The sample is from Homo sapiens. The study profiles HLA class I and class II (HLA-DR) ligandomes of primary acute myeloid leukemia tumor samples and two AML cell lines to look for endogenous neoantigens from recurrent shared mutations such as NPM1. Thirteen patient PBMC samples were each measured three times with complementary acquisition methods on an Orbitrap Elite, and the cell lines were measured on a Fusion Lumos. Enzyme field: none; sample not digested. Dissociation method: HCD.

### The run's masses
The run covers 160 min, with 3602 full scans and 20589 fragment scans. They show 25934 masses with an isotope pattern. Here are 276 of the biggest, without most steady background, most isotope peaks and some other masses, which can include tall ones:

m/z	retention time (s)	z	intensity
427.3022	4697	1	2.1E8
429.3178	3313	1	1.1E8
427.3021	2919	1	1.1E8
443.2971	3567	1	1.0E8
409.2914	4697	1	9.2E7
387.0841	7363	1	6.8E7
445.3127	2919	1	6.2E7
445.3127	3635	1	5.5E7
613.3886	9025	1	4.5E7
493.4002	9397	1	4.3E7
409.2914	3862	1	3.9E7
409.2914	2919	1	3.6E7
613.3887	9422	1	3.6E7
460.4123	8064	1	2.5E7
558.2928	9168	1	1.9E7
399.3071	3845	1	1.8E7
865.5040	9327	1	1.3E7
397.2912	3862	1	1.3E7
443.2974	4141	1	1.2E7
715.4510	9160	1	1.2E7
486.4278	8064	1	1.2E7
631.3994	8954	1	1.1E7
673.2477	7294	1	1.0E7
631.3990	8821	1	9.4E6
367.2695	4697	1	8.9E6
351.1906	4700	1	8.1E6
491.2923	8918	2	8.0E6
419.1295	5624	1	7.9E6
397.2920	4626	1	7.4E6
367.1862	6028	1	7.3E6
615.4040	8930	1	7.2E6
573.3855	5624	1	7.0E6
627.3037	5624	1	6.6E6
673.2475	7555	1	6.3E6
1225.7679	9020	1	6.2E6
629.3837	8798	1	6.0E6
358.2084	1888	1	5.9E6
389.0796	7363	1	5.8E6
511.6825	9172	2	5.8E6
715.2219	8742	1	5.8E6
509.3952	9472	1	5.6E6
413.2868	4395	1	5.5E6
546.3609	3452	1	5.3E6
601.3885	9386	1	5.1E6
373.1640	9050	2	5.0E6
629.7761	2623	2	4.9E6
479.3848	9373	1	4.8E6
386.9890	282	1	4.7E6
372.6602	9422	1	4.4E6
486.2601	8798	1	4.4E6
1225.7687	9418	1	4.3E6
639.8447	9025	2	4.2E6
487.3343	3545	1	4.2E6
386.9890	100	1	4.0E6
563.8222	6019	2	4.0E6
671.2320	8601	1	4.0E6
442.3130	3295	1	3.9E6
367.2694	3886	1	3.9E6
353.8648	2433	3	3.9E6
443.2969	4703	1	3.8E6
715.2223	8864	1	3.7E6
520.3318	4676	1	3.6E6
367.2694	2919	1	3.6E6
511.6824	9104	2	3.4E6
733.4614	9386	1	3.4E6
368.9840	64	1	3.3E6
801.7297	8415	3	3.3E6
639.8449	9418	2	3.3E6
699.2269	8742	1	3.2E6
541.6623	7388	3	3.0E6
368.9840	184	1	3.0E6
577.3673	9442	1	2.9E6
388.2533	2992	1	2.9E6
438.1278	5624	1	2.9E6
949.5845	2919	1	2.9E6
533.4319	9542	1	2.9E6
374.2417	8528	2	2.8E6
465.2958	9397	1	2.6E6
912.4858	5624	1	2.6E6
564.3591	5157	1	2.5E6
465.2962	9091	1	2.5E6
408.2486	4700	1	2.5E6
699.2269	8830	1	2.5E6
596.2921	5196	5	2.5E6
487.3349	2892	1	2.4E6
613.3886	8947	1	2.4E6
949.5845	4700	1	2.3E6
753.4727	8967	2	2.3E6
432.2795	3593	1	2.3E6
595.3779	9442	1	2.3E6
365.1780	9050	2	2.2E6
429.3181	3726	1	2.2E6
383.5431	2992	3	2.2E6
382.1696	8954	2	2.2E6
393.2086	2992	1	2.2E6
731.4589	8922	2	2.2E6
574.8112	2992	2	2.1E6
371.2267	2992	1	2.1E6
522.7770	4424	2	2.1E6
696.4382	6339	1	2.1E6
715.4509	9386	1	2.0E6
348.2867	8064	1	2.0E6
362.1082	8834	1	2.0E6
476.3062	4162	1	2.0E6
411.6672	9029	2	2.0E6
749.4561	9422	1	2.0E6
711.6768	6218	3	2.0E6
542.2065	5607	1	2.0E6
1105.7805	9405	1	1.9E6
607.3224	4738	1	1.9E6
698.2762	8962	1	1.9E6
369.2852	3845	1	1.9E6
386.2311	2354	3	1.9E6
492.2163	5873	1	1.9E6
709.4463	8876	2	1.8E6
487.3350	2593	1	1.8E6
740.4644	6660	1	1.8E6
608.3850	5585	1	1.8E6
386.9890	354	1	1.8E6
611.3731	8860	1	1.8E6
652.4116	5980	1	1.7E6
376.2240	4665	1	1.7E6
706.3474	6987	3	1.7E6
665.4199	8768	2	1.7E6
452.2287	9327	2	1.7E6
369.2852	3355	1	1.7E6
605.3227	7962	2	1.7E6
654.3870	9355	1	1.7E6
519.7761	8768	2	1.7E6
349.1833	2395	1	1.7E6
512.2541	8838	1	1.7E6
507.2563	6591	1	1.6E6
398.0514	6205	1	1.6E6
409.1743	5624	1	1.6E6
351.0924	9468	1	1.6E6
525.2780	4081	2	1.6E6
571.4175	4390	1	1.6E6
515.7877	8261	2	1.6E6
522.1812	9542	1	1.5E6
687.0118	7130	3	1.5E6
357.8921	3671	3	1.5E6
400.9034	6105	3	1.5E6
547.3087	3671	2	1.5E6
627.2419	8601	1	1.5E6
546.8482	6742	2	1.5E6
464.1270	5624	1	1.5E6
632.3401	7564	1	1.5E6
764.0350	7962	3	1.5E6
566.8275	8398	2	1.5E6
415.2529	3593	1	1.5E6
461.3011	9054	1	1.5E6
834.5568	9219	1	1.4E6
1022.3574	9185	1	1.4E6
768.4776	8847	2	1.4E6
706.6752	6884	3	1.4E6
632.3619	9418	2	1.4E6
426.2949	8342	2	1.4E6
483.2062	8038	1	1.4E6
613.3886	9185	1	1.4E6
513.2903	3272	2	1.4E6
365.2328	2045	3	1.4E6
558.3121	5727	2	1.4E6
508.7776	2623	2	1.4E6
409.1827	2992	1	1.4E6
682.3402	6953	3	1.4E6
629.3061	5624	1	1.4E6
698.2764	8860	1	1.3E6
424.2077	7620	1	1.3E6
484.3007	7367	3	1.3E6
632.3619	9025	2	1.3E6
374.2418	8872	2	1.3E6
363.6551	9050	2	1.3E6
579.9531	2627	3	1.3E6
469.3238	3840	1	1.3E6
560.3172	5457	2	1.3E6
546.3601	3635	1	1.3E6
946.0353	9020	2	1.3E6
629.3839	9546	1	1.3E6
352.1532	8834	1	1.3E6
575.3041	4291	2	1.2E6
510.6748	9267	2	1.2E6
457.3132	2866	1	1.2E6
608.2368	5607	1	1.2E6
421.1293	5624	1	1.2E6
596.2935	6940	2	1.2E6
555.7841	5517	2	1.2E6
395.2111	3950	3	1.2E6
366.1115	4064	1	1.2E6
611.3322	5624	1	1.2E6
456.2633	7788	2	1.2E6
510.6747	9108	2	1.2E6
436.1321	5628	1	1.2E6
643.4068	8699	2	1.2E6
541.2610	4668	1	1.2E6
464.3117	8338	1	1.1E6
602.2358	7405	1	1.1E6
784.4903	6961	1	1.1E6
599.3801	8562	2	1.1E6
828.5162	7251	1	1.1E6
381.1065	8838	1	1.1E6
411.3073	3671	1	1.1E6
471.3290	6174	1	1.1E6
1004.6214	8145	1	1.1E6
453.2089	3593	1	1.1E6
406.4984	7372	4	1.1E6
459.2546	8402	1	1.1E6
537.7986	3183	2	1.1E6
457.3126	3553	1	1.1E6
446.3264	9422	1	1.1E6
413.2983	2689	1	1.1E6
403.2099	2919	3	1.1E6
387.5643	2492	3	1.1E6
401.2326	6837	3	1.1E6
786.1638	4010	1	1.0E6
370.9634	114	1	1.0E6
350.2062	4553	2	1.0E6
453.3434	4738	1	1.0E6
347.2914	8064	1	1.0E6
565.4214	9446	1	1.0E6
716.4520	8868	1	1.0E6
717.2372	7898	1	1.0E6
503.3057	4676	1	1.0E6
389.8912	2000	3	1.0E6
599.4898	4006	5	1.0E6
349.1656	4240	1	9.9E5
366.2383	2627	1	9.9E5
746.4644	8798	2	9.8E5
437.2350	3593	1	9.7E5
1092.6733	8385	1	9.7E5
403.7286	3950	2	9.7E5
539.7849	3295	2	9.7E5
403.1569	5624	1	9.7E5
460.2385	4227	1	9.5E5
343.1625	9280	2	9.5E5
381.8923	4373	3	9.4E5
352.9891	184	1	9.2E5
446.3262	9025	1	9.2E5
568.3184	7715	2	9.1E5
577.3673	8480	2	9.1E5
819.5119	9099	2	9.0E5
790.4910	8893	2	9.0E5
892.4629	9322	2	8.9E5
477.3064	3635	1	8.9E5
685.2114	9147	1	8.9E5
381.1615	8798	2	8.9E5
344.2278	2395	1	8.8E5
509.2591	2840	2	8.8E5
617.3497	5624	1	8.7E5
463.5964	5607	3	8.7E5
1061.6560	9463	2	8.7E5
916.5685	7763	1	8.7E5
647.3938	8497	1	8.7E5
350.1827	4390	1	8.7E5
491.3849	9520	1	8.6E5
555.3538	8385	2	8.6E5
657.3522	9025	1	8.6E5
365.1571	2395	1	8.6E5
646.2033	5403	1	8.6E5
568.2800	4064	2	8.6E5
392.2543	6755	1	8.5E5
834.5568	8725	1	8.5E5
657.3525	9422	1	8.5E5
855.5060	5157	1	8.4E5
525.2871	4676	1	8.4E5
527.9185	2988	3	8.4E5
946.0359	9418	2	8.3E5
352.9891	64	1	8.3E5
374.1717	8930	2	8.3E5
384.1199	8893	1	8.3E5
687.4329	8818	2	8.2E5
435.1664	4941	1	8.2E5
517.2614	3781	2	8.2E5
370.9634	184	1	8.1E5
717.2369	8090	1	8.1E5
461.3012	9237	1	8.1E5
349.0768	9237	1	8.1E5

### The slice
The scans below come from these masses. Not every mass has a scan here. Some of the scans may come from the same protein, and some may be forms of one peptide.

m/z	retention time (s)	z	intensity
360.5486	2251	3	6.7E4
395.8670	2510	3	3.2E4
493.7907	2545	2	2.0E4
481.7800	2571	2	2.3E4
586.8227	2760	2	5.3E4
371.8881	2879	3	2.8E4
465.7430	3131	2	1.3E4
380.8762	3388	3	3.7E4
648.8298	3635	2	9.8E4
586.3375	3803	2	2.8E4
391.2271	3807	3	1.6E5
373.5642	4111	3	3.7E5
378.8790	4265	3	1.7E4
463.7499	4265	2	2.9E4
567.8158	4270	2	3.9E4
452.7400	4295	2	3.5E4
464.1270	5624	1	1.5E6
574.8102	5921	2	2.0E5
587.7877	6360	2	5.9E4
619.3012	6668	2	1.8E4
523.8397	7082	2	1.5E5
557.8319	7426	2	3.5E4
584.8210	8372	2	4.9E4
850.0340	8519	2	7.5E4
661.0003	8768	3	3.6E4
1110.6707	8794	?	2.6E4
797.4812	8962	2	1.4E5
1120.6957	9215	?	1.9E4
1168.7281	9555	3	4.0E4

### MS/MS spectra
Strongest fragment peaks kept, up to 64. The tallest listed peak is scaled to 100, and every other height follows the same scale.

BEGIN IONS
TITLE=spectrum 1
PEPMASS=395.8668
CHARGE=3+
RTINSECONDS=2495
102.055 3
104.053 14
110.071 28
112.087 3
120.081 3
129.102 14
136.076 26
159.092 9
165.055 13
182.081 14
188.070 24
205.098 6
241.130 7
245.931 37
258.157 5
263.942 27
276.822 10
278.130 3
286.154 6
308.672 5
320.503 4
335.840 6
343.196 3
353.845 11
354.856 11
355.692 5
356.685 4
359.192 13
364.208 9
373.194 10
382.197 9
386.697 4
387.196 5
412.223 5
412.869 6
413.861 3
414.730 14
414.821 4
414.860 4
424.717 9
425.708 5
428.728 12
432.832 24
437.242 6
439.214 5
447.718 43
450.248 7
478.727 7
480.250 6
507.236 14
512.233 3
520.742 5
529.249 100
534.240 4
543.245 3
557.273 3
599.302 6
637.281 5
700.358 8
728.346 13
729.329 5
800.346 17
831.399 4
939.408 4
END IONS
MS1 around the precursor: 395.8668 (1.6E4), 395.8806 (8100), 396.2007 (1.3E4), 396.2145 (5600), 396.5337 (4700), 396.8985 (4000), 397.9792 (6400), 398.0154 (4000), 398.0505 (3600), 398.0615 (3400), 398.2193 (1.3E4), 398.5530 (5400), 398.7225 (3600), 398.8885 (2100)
Peptide candidates:
1. KTRAMREMY 0.99
From: Proline-rich protein 12 (PRR12, Q9ULL5)
Assignments: 529.249: y8^2, 136.076: immonium Y, 800.346: y6, 182.081: y1, 104.053: immonium M, 428.728: b7-17^2, 364.208: b6-17^2, 478.727: y7^2, 437.242: b7^2, 286.154: b5-17^2, 520.742: y8-17^2, 939.408: y7-17, 102.055: immonium E, 112.087: immonium R-17

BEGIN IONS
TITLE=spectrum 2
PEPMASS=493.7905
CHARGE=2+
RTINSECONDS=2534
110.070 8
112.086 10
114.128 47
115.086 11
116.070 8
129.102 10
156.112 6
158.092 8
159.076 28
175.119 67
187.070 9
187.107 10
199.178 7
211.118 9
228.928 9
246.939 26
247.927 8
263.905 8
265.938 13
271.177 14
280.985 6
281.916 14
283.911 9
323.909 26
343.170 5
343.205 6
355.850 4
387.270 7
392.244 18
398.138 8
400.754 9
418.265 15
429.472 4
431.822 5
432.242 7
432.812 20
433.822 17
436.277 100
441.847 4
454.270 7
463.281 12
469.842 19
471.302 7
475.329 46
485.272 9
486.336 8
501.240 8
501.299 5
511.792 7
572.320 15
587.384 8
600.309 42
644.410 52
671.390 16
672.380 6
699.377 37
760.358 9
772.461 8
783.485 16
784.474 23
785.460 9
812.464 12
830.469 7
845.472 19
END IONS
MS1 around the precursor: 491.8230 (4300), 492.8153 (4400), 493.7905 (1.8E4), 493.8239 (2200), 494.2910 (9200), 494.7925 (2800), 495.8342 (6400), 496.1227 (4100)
Peptide candidates:
1. DARGTVVLR 0.99
From: Integrin beta-7 (ITGB7, P26010)
Assignments: 436.277: y8^2, 175.119: y1, 644.410: y6, 600.309: b6, 699.377: b7, 159.076: a2, 392.244: y7-17^2, 783.485: y7-17, 271.177: y2-17, 812.464: b8, 112.086: immonium R-17, 187.070: b2, 400.754: y7^2, 485.272: precursor-17^2, 158.092: y1-17, 486.336: y4, 501.240: b5, 587.384: y5, 387.270: y3, 343.170: b3

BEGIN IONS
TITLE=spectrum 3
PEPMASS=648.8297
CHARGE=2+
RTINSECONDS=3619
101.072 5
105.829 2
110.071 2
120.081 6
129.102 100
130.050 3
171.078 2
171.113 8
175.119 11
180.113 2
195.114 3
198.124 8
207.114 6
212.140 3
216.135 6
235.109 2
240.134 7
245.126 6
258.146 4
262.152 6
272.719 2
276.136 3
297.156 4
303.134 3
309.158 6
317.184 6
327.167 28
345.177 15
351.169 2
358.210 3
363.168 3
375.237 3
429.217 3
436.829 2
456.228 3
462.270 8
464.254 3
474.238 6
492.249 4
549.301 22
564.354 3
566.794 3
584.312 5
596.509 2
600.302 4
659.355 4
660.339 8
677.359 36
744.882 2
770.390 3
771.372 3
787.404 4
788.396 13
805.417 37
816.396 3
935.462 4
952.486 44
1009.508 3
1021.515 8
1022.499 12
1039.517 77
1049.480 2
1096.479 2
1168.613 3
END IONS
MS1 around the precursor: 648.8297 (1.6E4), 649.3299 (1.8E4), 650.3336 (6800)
Peptide candidates:
1. [Acetyl]-SKSFQQSSLSR 0.99
From: Matrin-3 (MATR3, P43243)
Assignments: 1039.517: y9, 952.486: y8, 805.417: y7, 677.359: y6, 327.167: b3-18, 549.301: y5, 345.177: b3, 788.396: y7-17, 1022.499: y9-17, 175.119: y1, 462.270: y4, 198.124: int. KS-18, 1021.515: y9-18, 660.339: y6-17, 240.134: b2-18, 216.135: int. KS, 207.114: int. SF-28, 245.126: y2-17, 317.184: a3, 262.152: y2, 120.081: immonium F, 474.238: b4-18, 584.312: y10^2, 101.072: immonium Q, 787.404: y7-18, 492.249: b4, 659.355: y6-18, 935.462: y8-17, 258.146: b2, 363.168: int. SFQ, 375.237: y3, 276.136: int. FQ, 464.254: a4, 130.050: b1, 358.210: y3-17, 235.109: int. SF

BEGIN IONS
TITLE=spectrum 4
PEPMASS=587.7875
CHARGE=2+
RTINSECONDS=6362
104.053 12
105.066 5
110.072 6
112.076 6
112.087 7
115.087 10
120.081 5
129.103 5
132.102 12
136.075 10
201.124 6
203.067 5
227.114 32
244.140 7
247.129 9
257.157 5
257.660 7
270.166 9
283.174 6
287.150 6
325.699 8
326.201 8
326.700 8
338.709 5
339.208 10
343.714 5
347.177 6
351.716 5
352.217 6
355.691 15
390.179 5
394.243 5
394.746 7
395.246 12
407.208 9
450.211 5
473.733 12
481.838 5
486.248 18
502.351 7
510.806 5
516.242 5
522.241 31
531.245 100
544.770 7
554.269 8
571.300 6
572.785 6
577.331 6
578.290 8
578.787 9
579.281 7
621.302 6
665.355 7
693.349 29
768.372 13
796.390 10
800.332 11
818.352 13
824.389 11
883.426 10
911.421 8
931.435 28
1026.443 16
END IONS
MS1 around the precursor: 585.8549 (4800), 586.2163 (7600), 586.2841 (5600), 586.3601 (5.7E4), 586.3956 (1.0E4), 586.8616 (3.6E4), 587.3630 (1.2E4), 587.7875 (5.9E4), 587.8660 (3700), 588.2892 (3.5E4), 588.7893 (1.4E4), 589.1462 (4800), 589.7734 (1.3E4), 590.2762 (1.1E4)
Peptide candidates:
1. SRYFRMSDI 0.99
From: Trichoplein keratin filament-binding protein (TCHP, Q9BT92)
Assignments: 227.114: b2-17, 522.241: b8^2, 693.349: b5-17, 931.435: y7, 1026.443: b8-17, 355.691: b5^2, 768.372: y6, 132.102: y1, 104.053: immonium M, 824.389: b6-17, 136.075: immonium Y, 578.787: precursor-18^2, 407.208: b3, 247.129: y2, 554.269: b4, 911.421: b7-17, 579.281: precursor-17^2, 244.140: b2, 112.087: immonium R-17, 347.177: b5-17^2, 621.302: y5, 203.067: int. SD, 120.081: immonium F, 390.179: b3-17

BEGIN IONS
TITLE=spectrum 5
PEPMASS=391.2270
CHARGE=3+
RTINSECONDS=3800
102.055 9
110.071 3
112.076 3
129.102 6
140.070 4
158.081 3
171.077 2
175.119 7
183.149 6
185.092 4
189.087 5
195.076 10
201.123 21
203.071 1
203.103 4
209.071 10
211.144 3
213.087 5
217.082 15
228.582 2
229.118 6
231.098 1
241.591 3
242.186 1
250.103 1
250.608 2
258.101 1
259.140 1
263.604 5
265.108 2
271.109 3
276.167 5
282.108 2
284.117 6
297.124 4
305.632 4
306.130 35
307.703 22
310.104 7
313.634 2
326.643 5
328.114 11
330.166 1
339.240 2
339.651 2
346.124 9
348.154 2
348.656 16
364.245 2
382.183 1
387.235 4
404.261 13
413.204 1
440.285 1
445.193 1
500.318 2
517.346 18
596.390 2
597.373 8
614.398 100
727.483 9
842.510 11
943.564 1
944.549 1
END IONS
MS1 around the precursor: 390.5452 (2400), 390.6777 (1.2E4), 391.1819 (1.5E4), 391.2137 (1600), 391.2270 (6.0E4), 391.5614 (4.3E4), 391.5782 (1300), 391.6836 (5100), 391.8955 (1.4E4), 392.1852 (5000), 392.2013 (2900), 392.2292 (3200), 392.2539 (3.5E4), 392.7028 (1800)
Peptide candidates:
1. VETDIPLKTR 0.99
From: Nuclear factor of activated T-cells, cytoplasmic 3 (NFATC3, Q12968)
Assignments: 614.398: y5, 307.703: y5^2, 201.123: a2, 517.346: y4, 217.082: int. TD, 404.261: y3, 328.114: int. ETD-18, 842.510: y7, 346.124: int. ETD, 727.483: y6, 102.055: immonium E, 597.373: y5-17, 175.119: y1, 229.118: b2, 183.149: int. IP-28, 276.167: y2, 189.087: int. TD-28, 213.087: int. ET-18, 387.235: y3-17, 203.103: int. ET-28, 211.144: int. IP, 500.318: y4-17, 596.390: y5-18, 339.240: int. PLK, 364.245: y6^2, 943.564: y8, 231.098: int. ET, 445.193: b4, 440.285: int. PLKT, 242.186: int. LK, 330.166: b3, 259.140: y2-17

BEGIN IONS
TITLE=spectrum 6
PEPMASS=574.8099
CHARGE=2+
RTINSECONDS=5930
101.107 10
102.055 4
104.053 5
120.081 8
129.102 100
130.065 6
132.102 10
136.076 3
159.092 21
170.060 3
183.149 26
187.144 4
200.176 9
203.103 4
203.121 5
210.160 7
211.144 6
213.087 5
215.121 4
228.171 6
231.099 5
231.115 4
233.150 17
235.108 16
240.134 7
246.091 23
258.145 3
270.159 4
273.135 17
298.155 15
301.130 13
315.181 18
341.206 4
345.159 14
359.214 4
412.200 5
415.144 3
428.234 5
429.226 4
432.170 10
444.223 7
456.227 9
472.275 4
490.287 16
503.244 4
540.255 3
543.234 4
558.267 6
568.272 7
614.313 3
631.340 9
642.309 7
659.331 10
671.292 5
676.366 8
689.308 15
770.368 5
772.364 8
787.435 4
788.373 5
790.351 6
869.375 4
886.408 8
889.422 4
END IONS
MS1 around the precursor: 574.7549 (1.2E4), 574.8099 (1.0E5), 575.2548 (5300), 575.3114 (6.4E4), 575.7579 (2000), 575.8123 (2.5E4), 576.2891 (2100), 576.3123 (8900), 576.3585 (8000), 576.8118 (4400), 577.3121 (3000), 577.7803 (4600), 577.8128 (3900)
Peptide candidates:
1. KVMNWKETL 0.99
From: Serine/threonine-protein kinase 38 (STK38, Q15208) (or a close relative)
Assignments: 159.092: immonium W, 233.150: y2, 490.287: y4, 345.159: int. VMN, 132.102: y1, 101.107: a1, 659.331: b5, 432.170: int. MNW, 456.227: b4-17, 631.340: a5, 200.176: a2, 676.366: y5, 642.309: b5-17, 210.160: b2-18, 444.223: int. WKE, 558.267: int. NWKE, 211.144: b2-17, 228.171: b2, 104.053: immonium M, 429.226: int. NWK, 359.214: b3, 472.275: y4-18, 787.435: b6, 102.055: immonium E

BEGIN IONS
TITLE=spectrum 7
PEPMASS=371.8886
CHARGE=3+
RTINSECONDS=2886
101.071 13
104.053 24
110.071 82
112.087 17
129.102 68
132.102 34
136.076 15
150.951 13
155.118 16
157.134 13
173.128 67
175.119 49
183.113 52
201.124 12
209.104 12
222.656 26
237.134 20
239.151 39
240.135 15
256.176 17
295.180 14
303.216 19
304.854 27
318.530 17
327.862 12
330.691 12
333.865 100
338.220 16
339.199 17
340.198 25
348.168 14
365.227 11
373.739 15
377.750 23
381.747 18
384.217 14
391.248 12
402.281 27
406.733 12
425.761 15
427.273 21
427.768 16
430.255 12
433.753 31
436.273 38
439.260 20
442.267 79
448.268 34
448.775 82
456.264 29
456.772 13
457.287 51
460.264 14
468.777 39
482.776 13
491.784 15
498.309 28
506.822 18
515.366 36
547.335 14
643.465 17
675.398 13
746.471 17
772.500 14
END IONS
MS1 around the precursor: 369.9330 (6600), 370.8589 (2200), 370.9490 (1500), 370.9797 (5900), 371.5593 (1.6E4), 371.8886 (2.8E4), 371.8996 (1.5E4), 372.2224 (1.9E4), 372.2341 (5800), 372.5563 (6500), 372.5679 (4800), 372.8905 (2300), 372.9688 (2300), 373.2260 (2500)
Peptide candidates:
1. VRYKQVHAL 0.99
From: DNA damage-regulated autophagy modulator protein 2 (DRAM2, Q6UX65)
Assignments: 110.071: immonium H, 239.151: b2-17, 132.102: y1, 456.264: b7^2, 340.198: y3, 256.176: b2, 112.087: immonium R-17, 491.784: b8^2, 136.076: immonium Y, 547.335: b4, 101.071: immonium Q, 675.398: b5, 482.776: b8-18^2, 391.248: a3

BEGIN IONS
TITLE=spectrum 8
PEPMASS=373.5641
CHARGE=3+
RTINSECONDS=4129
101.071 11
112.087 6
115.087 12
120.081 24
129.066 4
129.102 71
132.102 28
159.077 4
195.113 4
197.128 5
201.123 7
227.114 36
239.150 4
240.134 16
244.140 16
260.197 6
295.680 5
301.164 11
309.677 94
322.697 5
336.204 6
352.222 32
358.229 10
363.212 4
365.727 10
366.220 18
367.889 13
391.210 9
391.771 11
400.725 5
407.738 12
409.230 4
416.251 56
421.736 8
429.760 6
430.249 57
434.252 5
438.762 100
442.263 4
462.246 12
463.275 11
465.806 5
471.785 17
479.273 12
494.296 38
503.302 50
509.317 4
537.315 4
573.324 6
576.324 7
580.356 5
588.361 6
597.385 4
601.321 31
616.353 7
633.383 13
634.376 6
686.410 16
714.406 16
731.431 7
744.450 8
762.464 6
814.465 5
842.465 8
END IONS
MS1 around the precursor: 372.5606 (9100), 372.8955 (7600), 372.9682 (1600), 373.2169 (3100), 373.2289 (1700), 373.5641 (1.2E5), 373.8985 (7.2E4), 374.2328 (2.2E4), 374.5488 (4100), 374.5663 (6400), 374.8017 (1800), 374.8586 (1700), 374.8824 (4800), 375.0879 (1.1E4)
Peptide candidates:
1. SRFARLQKL 0.99
From: 3-hydroxy-3-methylglutaryl-coenzyme A reductase (HMGCR, P04035)
Assignments: 309.677: b5^2, 430.249: b7^2, 494.296: b8^2, 227.114: b2-17, 601.321: b5-17, 132.102: y1, 120.081: immonium F, 366.220: b6^2, 714.406: b6-17, 244.140: b2, 367.889: precursor-17^3, 462.246: b4, 301.164: b5-17^2, 101.071: immonium Q, 391.210: b3, 842.465: b7-17, 421.736: b7-17^2, 731.431: b6, 429.760: y7-17^2, 112.087: immonium R-17, 260.197: y2, 434.252: a4, 363.212: a3

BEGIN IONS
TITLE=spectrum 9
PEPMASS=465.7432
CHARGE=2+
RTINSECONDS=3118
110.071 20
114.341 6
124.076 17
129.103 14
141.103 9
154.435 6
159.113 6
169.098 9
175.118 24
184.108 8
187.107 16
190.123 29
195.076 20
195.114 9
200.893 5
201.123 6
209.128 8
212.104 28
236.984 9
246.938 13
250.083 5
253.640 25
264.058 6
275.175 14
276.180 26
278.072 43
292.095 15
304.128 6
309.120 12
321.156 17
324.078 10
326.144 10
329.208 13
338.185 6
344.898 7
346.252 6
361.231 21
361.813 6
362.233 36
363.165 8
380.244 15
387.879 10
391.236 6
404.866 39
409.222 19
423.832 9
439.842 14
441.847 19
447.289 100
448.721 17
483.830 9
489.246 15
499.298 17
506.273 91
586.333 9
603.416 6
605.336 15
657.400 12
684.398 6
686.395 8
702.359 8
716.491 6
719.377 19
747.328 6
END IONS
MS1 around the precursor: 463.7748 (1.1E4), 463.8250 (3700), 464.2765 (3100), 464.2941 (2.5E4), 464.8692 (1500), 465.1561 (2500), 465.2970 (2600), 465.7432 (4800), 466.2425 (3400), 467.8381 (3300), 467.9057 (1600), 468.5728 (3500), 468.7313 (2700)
Peptide candidates:
1. NPNVPAYR 0.99
From: 2-(3-amino-3-carboxypropyl)histidine synthase subunit 1 (DPH1, Q9BZG8)
Assignments: 506.273: y4, 212.104: b2, 253.640: y4^2, 175.118: y1, 195.076: b2-17, 409.222: y3, 719.377: y6, 321.156: y2-17, 489.246: y4-17, 605.336: y5, 309.120: b3-17, 326.144: b3, 184.108: a2, 702.359: y6-17, 338.185: y2

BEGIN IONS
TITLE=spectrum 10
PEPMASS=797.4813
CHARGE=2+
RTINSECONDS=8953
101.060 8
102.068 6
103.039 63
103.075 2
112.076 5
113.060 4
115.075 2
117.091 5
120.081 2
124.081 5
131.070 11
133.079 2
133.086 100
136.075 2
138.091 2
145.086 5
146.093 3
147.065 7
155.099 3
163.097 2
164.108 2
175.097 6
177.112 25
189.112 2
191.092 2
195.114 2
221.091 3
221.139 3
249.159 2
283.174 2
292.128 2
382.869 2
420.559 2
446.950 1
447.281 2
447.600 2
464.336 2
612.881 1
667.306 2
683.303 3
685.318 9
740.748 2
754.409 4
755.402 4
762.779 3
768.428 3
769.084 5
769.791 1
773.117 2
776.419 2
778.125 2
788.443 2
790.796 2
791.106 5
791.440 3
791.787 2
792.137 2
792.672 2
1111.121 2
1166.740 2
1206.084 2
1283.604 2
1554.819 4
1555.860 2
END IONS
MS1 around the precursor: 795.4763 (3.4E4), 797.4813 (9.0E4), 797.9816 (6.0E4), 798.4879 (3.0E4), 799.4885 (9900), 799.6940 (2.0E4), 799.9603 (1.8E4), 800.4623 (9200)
Peptide candidates: no confident match

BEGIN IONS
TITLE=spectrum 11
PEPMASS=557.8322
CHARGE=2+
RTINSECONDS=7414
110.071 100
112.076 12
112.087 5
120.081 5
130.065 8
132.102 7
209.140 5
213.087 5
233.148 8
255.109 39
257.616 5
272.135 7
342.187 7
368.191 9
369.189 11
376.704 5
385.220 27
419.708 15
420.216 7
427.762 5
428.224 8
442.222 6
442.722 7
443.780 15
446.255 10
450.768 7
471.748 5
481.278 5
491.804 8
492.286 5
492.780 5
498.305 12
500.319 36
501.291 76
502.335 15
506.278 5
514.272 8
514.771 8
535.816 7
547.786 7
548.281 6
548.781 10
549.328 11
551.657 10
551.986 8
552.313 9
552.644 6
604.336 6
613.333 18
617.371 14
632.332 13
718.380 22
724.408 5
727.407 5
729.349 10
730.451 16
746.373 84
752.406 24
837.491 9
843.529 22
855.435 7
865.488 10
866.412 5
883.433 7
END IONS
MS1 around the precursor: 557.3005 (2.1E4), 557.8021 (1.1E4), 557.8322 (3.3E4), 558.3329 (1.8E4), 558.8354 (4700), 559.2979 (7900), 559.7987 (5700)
Peptide candidates:
1. DRLIDRITL 0.99
From: Nesprin-1 (SYNE1, Q8NF91)
Assignments: 255.109: b2-17, 500.319: y8^2, 385.220: b3, 752.406: b6-17, 843.529: y7, 613.333: b5, 730.451: y6, 502.335: y4, 498.305: b4, 865.488: b7-17, 368.191: b3-17, 233.148: y2, 491.804: y8-17^2, 272.135: b2, 132.102: y1, 376.704: b6-17^2, 481.278: b4-17, 492.286: b8^2, 112.087: immonium R-17

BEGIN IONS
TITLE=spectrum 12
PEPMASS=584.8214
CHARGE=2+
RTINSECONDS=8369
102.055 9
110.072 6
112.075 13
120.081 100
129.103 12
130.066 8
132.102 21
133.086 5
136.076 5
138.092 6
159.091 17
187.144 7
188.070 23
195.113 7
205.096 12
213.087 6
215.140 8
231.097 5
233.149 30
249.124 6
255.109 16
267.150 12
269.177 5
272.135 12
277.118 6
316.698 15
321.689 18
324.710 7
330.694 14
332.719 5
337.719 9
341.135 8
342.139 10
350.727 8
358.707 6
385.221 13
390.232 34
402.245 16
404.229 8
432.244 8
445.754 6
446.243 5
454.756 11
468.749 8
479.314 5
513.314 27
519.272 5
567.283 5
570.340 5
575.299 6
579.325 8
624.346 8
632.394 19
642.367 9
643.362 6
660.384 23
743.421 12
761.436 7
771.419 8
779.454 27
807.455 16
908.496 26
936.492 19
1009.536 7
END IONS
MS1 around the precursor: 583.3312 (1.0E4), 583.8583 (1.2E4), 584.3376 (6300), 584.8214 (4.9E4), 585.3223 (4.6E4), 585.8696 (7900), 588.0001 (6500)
Peptide candidates:
1. DRLKFFETL 0.99
From: Mitogen-activated protein kinase kinase kinase 4 (MAP3K4, Q9Y6R4)
Assignments: 120.081: immonium F, 233.149: y2, 513.314: b4, 779.454: a6, 908.496: a7, 660.384: b5, 132.102: y1, 936.492: b7, 321.689: b5-18^2, 807.455: b6, 255.109: b2-17, 330.694: b5^2, 385.221: b3, 272.135: b2, 642.367: b5-18, 102.055: immonium E, 215.140: y2-18, 404.229: b6^2, 468.749: b7^2, 277.118: int. FE, 643.362: b5-17, 249.124: int. FE-28, 213.087: int. ET-18, 519.272: b8^2, 231.097: int. ET

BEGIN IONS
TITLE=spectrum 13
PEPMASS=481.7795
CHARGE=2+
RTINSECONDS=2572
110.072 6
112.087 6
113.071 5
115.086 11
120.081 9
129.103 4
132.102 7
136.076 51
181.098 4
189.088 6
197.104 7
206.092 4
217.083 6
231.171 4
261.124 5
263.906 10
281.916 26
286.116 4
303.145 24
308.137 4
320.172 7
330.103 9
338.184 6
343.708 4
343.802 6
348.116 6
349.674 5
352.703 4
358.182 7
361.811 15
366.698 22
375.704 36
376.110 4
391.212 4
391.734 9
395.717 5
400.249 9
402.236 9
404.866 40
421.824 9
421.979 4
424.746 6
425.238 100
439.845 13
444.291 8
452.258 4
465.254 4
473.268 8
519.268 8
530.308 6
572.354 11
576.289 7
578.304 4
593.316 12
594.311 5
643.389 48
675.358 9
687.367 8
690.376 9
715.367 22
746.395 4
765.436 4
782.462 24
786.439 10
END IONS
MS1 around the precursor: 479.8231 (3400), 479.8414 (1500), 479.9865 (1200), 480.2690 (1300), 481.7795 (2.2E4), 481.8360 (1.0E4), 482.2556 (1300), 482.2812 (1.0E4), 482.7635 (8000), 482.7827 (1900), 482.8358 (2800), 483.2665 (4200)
Peptide candidates:
1. YRAQGRVL 0.99
From: Ninein (NIN, Q8N4C6)
Assignments: 136.076: immonium Y, 643.389: y6, 782.462: y7-17, 303.145: b2-17, 366.698: b6^2, 715.367: b6-17, 572.354: y5, 400.249: y7^2, 391.734: y7-17^2, 519.268: b4, 444.291: y4, 473.268: precursor-17^2, 132.102: y1, 358.182: b6-17^2, 576.289: b5, 320.172: b2, 112.087: immonium R-17, 231.171: y2, 391.212: b3

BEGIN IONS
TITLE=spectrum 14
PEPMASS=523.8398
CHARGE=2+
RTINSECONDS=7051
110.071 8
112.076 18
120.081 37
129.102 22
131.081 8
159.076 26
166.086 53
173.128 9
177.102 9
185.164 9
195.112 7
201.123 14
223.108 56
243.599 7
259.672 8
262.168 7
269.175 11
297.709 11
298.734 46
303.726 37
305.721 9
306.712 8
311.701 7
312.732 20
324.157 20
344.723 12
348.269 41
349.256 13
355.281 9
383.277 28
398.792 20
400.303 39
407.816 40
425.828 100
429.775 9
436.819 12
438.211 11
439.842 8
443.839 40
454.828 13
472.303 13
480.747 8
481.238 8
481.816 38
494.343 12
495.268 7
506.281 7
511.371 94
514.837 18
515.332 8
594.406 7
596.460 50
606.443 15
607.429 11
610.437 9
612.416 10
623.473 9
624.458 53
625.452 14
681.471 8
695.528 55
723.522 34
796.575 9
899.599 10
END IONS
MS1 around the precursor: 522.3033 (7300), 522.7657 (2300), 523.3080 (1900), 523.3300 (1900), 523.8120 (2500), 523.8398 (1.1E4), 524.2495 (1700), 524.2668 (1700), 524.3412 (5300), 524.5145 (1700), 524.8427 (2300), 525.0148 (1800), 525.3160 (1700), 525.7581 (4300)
Peptide candidates:
1. RILKIVTGF 0.99
From: Serine/threonine-protein phosphatase 4 regulatory subunit 2 (PPP4R2, Q9NY27)
Assignments: 511.371: b4, 223.108: y2, 695.528: a6, 166.086: y1, 624.458: b5, 596.460: a5, 303.726: b5-18^2, 120.081: immonium F, 723.522: b6, 383.277: b3, 324.157: y3, 312.732: b5^2, 514.837: precursor-18^2, 606.443: b5-18, 494.343: b4-17, 607.429: b5-17, 355.281: a3, 515.332: precursor-17^2

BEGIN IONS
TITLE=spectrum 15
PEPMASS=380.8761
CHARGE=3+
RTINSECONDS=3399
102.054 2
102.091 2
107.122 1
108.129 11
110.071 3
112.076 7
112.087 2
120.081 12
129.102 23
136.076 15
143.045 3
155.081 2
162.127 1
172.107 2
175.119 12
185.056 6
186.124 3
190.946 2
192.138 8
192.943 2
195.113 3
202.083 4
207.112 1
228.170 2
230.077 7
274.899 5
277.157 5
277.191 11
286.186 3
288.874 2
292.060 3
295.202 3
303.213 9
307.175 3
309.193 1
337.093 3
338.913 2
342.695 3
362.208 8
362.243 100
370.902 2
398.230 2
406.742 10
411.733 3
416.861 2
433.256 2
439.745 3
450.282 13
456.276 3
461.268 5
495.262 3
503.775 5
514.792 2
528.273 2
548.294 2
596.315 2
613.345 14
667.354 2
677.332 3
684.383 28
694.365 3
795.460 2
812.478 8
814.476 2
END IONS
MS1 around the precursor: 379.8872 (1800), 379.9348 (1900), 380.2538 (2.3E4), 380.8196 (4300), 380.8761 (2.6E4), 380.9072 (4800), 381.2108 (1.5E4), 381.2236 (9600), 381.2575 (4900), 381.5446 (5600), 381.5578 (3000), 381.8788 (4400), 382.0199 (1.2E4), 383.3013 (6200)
Peptide candidates:
1. DNVKAYFKR 0.99
From: AH receptor-interacting protein (AIP, O00170)
Assignments: 684.383: y5, 136.076: immonium Y, 613.345: y4, 450.282: y3, 120.081: immonium F, 175.119: y1, 406.742: y6^2, 303.213: y2, 812.478: y6, 230.077: b2, 202.083: a2, 456.276: y7^2, 307.175: y4^2, 286.186: y2-17, 342.695: y5^2, 398.230: y6-17^2, 667.354: y5-17, 112.087: immonium R-17, 433.256: y3-17, 528.273: b5, 596.315: y4-17

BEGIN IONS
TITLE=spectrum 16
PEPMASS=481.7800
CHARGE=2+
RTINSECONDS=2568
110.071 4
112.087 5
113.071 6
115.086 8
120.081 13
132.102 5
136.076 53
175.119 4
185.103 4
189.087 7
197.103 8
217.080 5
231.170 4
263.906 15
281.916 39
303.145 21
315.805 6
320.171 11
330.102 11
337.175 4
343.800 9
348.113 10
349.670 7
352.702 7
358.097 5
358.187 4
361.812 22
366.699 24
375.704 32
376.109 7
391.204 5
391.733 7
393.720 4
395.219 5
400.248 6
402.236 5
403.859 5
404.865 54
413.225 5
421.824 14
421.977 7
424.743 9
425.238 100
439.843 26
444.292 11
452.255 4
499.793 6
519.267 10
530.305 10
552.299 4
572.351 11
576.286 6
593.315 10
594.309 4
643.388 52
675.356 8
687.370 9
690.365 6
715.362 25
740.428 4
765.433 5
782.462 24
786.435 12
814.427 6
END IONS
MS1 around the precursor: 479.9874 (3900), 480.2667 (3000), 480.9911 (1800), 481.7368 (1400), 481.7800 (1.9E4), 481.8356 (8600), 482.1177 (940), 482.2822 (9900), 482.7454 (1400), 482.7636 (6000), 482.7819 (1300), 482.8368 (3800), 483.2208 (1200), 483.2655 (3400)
The same precursor as scan 13 and at about the same time. The peaks in common include that scan's b5, b6^2, y1, y2, y4, y5, y6 and y7^2.
Peptide candidates:
1. YRAQGRVL 0.99
From: Ninein (NIN, Q8N4C6)
Assignments: 136.076: immonium Y, 643.388: y6, 715.362: b6-17, 366.699: b6^2, 782.462: y7-17, 303.145: b2-17, 572.351: y5, 444.292: y4, 320.171: b2, 519.267: b4, 391.733: y7-17^2, 400.248: y7^2, 576.286: b5, 814.427: b7-17, 112.087: immonium R-17, 132.102: y1, 413.225: int. RAQG, 391.204: b3, 358.187: b6-17^2, 231.170: y2

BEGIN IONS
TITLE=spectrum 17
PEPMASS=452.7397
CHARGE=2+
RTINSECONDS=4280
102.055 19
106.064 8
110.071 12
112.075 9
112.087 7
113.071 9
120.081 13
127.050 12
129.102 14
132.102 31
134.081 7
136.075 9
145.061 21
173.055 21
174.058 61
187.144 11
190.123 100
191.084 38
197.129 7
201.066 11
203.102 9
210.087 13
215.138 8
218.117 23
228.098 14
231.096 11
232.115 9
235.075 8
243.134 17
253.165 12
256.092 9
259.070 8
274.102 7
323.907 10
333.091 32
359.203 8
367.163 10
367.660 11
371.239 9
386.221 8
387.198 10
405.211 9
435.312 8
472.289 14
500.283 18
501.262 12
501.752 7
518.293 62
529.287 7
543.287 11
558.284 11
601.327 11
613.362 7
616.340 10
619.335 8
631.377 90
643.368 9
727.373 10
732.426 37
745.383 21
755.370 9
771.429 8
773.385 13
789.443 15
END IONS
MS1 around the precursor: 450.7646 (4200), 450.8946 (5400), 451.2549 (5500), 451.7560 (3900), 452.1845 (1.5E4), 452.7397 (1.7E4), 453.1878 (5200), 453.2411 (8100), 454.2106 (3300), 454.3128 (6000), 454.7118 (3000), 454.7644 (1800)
Peptide candidates:
1. DGTLRTEL 0.90
From: Unconventional myosin-XVIIIa (MYO18A, Q92614)
Assignments: 631.377: y5, 518.293: y4, 732.426: y6, 132.102: y1, 145.061: a2, 173.055: b2, 745.383: a7, 102.055: immonium E, 500.283: y4-18, 243.134: y2-18, 789.443: y7, 472.289: int. TLRT, 773.385: b7, 501.262: y4-17, 543.287: b5, 387.198: b7^2, 755.370: b7-18, 371.239: int. TLR, 256.092: b3-18, 386.221: y7-18^2, 771.429: y7-18, 613.362: y5-18, 112.087: immonium R-17, 274.102: b3

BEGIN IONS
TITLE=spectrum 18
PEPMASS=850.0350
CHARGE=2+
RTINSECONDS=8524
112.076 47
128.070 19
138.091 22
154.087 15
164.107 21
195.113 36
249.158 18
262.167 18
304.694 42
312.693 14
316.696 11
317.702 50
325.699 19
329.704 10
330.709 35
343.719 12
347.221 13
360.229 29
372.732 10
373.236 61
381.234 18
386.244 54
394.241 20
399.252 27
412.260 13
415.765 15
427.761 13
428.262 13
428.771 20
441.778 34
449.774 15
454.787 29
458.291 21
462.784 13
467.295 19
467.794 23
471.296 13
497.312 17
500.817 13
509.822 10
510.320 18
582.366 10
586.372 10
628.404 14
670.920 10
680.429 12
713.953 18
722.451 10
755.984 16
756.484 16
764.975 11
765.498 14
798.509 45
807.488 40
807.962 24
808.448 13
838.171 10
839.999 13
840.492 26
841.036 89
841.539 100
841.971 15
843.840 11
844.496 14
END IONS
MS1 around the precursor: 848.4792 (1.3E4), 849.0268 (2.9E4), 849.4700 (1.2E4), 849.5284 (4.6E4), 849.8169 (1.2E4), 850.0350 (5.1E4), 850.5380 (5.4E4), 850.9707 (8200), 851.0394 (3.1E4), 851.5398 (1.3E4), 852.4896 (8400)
Peptide candidates: unknown

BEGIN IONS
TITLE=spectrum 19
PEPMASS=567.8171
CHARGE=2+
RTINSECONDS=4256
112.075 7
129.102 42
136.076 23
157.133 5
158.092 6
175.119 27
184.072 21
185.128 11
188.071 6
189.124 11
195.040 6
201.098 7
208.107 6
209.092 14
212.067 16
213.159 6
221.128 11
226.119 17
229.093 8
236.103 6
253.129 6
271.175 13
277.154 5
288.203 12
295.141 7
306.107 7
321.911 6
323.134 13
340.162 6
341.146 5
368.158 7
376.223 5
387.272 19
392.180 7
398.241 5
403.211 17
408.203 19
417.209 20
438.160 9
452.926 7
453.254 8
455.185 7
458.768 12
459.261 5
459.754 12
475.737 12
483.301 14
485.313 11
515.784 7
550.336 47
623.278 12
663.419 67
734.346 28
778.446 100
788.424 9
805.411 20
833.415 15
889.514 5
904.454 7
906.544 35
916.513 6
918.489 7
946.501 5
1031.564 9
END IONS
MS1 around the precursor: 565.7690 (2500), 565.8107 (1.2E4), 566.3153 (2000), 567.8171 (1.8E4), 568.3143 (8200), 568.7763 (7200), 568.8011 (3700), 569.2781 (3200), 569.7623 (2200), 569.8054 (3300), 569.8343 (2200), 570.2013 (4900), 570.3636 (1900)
Peptide candidates:
1. NNKDLYVLR 0.99
From: Proteasome inhibitor PI31 subunit (PSMF1, Q92530)
Assignments: 778.446: y6, 663.419: y5, 550.336: y4, 906.544: y7, 175.119: y1, 136.076: immonium Y, 387.272: y3, 212.067: b2-17, 271.175: y2-17, 288.203: y2, 229.093: b2, 392.180: int. DLY, 455.185: b4-17, 201.098: a2, 158.092: y1-17, 340.162: b3-17, 213.159: int. VL, 277.154: int. LY, 376.223: int. LYV, 889.514: y7-17

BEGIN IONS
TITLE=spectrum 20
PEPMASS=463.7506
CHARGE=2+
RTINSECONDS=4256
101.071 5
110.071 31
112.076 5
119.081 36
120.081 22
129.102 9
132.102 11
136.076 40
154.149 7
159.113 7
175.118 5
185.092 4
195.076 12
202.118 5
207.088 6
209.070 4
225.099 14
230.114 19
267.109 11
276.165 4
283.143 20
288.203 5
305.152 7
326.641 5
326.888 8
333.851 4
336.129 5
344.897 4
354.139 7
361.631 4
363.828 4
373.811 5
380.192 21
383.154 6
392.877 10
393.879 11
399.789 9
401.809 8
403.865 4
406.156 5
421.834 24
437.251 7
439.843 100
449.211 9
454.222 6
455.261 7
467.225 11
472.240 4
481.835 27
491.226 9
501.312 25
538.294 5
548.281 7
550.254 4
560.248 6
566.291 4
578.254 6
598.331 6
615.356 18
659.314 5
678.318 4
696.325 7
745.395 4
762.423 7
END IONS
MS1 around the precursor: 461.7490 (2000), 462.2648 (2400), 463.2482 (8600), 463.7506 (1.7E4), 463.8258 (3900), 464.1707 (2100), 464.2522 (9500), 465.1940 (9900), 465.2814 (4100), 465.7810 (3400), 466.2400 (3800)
Peptide candidates:
1. TQLEHSVL 0.98
From: Sentrin-specific protease 7 (SENP7, Q9BQF6)
Assignments: 110.071: immonium H, 230.114: b2, 132.102: y1, 305.152: b5^2, 455.261: y4, 437.251: y4-18, 696.325: b6, 202.118: a2, 101.071: immonium Q, 678.318: b6-18, 566.291: y5-18, 472.240: b4

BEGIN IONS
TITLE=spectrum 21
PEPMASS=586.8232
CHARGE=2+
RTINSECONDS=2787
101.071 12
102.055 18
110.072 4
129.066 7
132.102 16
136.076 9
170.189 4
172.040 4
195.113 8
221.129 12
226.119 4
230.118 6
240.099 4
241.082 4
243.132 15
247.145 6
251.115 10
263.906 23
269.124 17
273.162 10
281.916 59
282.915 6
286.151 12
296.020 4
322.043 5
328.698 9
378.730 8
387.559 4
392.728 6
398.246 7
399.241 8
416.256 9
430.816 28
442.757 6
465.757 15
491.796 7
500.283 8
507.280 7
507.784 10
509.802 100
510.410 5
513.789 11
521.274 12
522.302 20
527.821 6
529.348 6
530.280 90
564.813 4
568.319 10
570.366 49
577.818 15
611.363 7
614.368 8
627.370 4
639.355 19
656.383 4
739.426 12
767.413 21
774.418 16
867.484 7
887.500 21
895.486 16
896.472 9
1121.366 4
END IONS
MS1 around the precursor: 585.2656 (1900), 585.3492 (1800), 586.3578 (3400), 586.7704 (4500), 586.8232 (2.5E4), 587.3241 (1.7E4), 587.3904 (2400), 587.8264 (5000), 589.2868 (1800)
Peptide candidates:
1. ERLTRQQEL 0.98
From: GRB10-interacting GYF protein 2 (GIGYF2, Q6Y7W6)
Assignments: 887.500: y7, 767.413: b6-17, 522.302: y8^2, 639.355: b5-17, 102.055: a1, 269.124: b2-17, 895.486: b7-17, 132.102: y1, 774.418: y6, 577.818: precursor-18^2, 243.132: y2-18, 101.071: immonium Q, 521.274: b8^2, 286.151: b2, 513.789: y8-17^2, 328.698: b5^2, 500.283: b4, 399.241: b3, 392.728: b6^2, 656.383: b5

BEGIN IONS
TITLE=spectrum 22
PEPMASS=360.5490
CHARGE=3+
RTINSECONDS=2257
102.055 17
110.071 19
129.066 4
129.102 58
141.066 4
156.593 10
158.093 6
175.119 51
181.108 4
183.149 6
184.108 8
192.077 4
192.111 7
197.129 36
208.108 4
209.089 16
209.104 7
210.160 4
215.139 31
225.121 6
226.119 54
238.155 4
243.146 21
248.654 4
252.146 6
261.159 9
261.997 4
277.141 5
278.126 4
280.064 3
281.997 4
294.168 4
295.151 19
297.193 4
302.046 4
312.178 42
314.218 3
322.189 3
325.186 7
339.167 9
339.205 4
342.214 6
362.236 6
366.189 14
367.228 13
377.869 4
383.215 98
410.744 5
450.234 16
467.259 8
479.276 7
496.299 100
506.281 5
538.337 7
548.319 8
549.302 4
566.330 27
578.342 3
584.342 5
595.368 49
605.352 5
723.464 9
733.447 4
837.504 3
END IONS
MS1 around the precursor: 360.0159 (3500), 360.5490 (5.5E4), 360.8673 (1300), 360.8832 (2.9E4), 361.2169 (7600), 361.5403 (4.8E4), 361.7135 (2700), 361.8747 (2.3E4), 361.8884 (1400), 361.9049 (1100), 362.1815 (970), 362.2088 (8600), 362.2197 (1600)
Peptide candidates:
1. ELNKVLAHR 0.99
From: Sestrin-1 (SESN1, Q9Y6P5)
Assignments: 496.299: y4, 383.215: y3, 175.119: y1, 595.368: y5, 312.178: y2, 215.139: a2, 566.330: b5-18, 243.146: int. NK, 110.071: immonium H, 295.151: y2-17, 102.055: a1, 366.189: y3-17, 156.593: y2^2, 723.464: y6, 339.167: b3-18, 467.259: b4-18, 209.104: int. AH, 479.276: y4-17, 192.111: y3^2, 362.236: y6^2, 342.214: int. NKV, 158.093: y1-17, 225.121: b2-18, 410.744: y7-17^2, 584.342: b5, 181.108: int. AH-28, 248.654: y4^2, 294.168: y2-18, 837.504: y7, 578.342: y5-17, 322.189: int. LAH

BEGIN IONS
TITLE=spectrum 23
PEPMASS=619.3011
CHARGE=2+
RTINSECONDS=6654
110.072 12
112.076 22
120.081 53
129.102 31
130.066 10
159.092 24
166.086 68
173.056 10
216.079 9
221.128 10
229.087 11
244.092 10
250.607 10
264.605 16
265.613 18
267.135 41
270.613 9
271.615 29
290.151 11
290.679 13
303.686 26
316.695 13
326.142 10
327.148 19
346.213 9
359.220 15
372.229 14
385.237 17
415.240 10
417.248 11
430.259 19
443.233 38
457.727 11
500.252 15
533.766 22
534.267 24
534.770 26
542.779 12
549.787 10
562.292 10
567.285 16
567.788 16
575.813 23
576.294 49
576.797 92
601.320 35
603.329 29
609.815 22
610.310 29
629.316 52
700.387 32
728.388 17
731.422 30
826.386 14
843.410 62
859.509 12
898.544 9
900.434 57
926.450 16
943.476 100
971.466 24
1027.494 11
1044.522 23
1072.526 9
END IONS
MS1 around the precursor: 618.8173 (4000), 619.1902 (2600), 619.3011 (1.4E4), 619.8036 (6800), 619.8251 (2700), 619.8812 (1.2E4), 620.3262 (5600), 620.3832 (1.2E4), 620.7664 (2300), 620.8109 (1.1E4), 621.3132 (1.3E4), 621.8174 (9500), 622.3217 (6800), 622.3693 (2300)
Peptide candidates:
1. RTGQWVDGATF 0.99
From: C-type lectin domain family 2 member B (CLEC2B, Q92478)
Assignments: 943.476: a9, 166.086: y1, 843.410: b7, 900.434: b8, 120.081: immonium F, 629.316: b5, 267.135: y2, 443.233: b4, 601.320: a5, 700.387: a6, 159.092: immonium W, 971.466: b9, 1044.522: a10, 728.388: b6, 826.386: b7-17, 244.092: int. DGA, 415.240: a4, 1072.526: b10

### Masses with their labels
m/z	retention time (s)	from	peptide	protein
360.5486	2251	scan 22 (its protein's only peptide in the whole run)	ELNKVLAHR	SESN1 (rests on one peptide)
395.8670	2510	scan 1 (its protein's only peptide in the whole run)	KTRAMREMY	PRR12 (rests on one peptide)
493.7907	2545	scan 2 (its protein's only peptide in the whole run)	DARGTVVLR	ITGB7 (rests on one peptide)
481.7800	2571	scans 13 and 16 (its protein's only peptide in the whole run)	YRAQGRVL	NIN (rests on one peptide)
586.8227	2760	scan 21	ERLTRQQEL	GIGYF2
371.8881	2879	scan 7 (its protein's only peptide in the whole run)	VRYKQVHAL	DRAM2 (rests on one peptide)
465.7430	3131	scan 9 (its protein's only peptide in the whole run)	NPNVPAYR	DPH1 (rests on one peptide)
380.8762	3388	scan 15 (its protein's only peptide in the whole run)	DNVKAYFKR	AIP (rests on one peptide)
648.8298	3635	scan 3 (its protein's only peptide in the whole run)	[Acetyl]-SKSFQQSSLSR	MATR3 (rests on one peptide)
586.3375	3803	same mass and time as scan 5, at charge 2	VETDIPLKTR	NFATC3
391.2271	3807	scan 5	VETDIPLKTR	NFATC3
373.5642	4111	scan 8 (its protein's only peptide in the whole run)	SRFARLQKL	HMGCR (rests on one peptide)
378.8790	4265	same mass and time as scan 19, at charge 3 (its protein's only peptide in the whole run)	NNKDLYVLR	PSMF1 (rests on one peptide)
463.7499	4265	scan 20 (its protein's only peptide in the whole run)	TQLEHSVL	SENP7 (rests on one peptide)
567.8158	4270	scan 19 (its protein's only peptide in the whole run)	NNKDLYVLR	PSMF1 (rests on one peptide)
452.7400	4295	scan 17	DGTLRTEL	MYO18A
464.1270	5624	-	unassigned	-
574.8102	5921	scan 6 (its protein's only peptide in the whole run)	KVMNWKETL	STK38 (or a close relative) (rests on one peptide)
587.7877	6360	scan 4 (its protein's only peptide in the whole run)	SRYFRMSDI	TCHP (rests on one peptide)
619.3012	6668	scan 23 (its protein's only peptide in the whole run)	RTGQWVDGATF	CLEC2B (rests on one peptide)
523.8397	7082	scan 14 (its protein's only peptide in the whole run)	RILKIVTGF	PPP4R2 (rests on one peptide)
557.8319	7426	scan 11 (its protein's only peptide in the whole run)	DRLIDRITL	SYNE1 (rests on one peptide)
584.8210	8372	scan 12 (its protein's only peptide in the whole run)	DRLKFFETL	MAP3K4 (rests on one peptide)
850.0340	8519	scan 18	unassigned	-
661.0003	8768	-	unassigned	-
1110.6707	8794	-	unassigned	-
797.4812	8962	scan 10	unassigned	-
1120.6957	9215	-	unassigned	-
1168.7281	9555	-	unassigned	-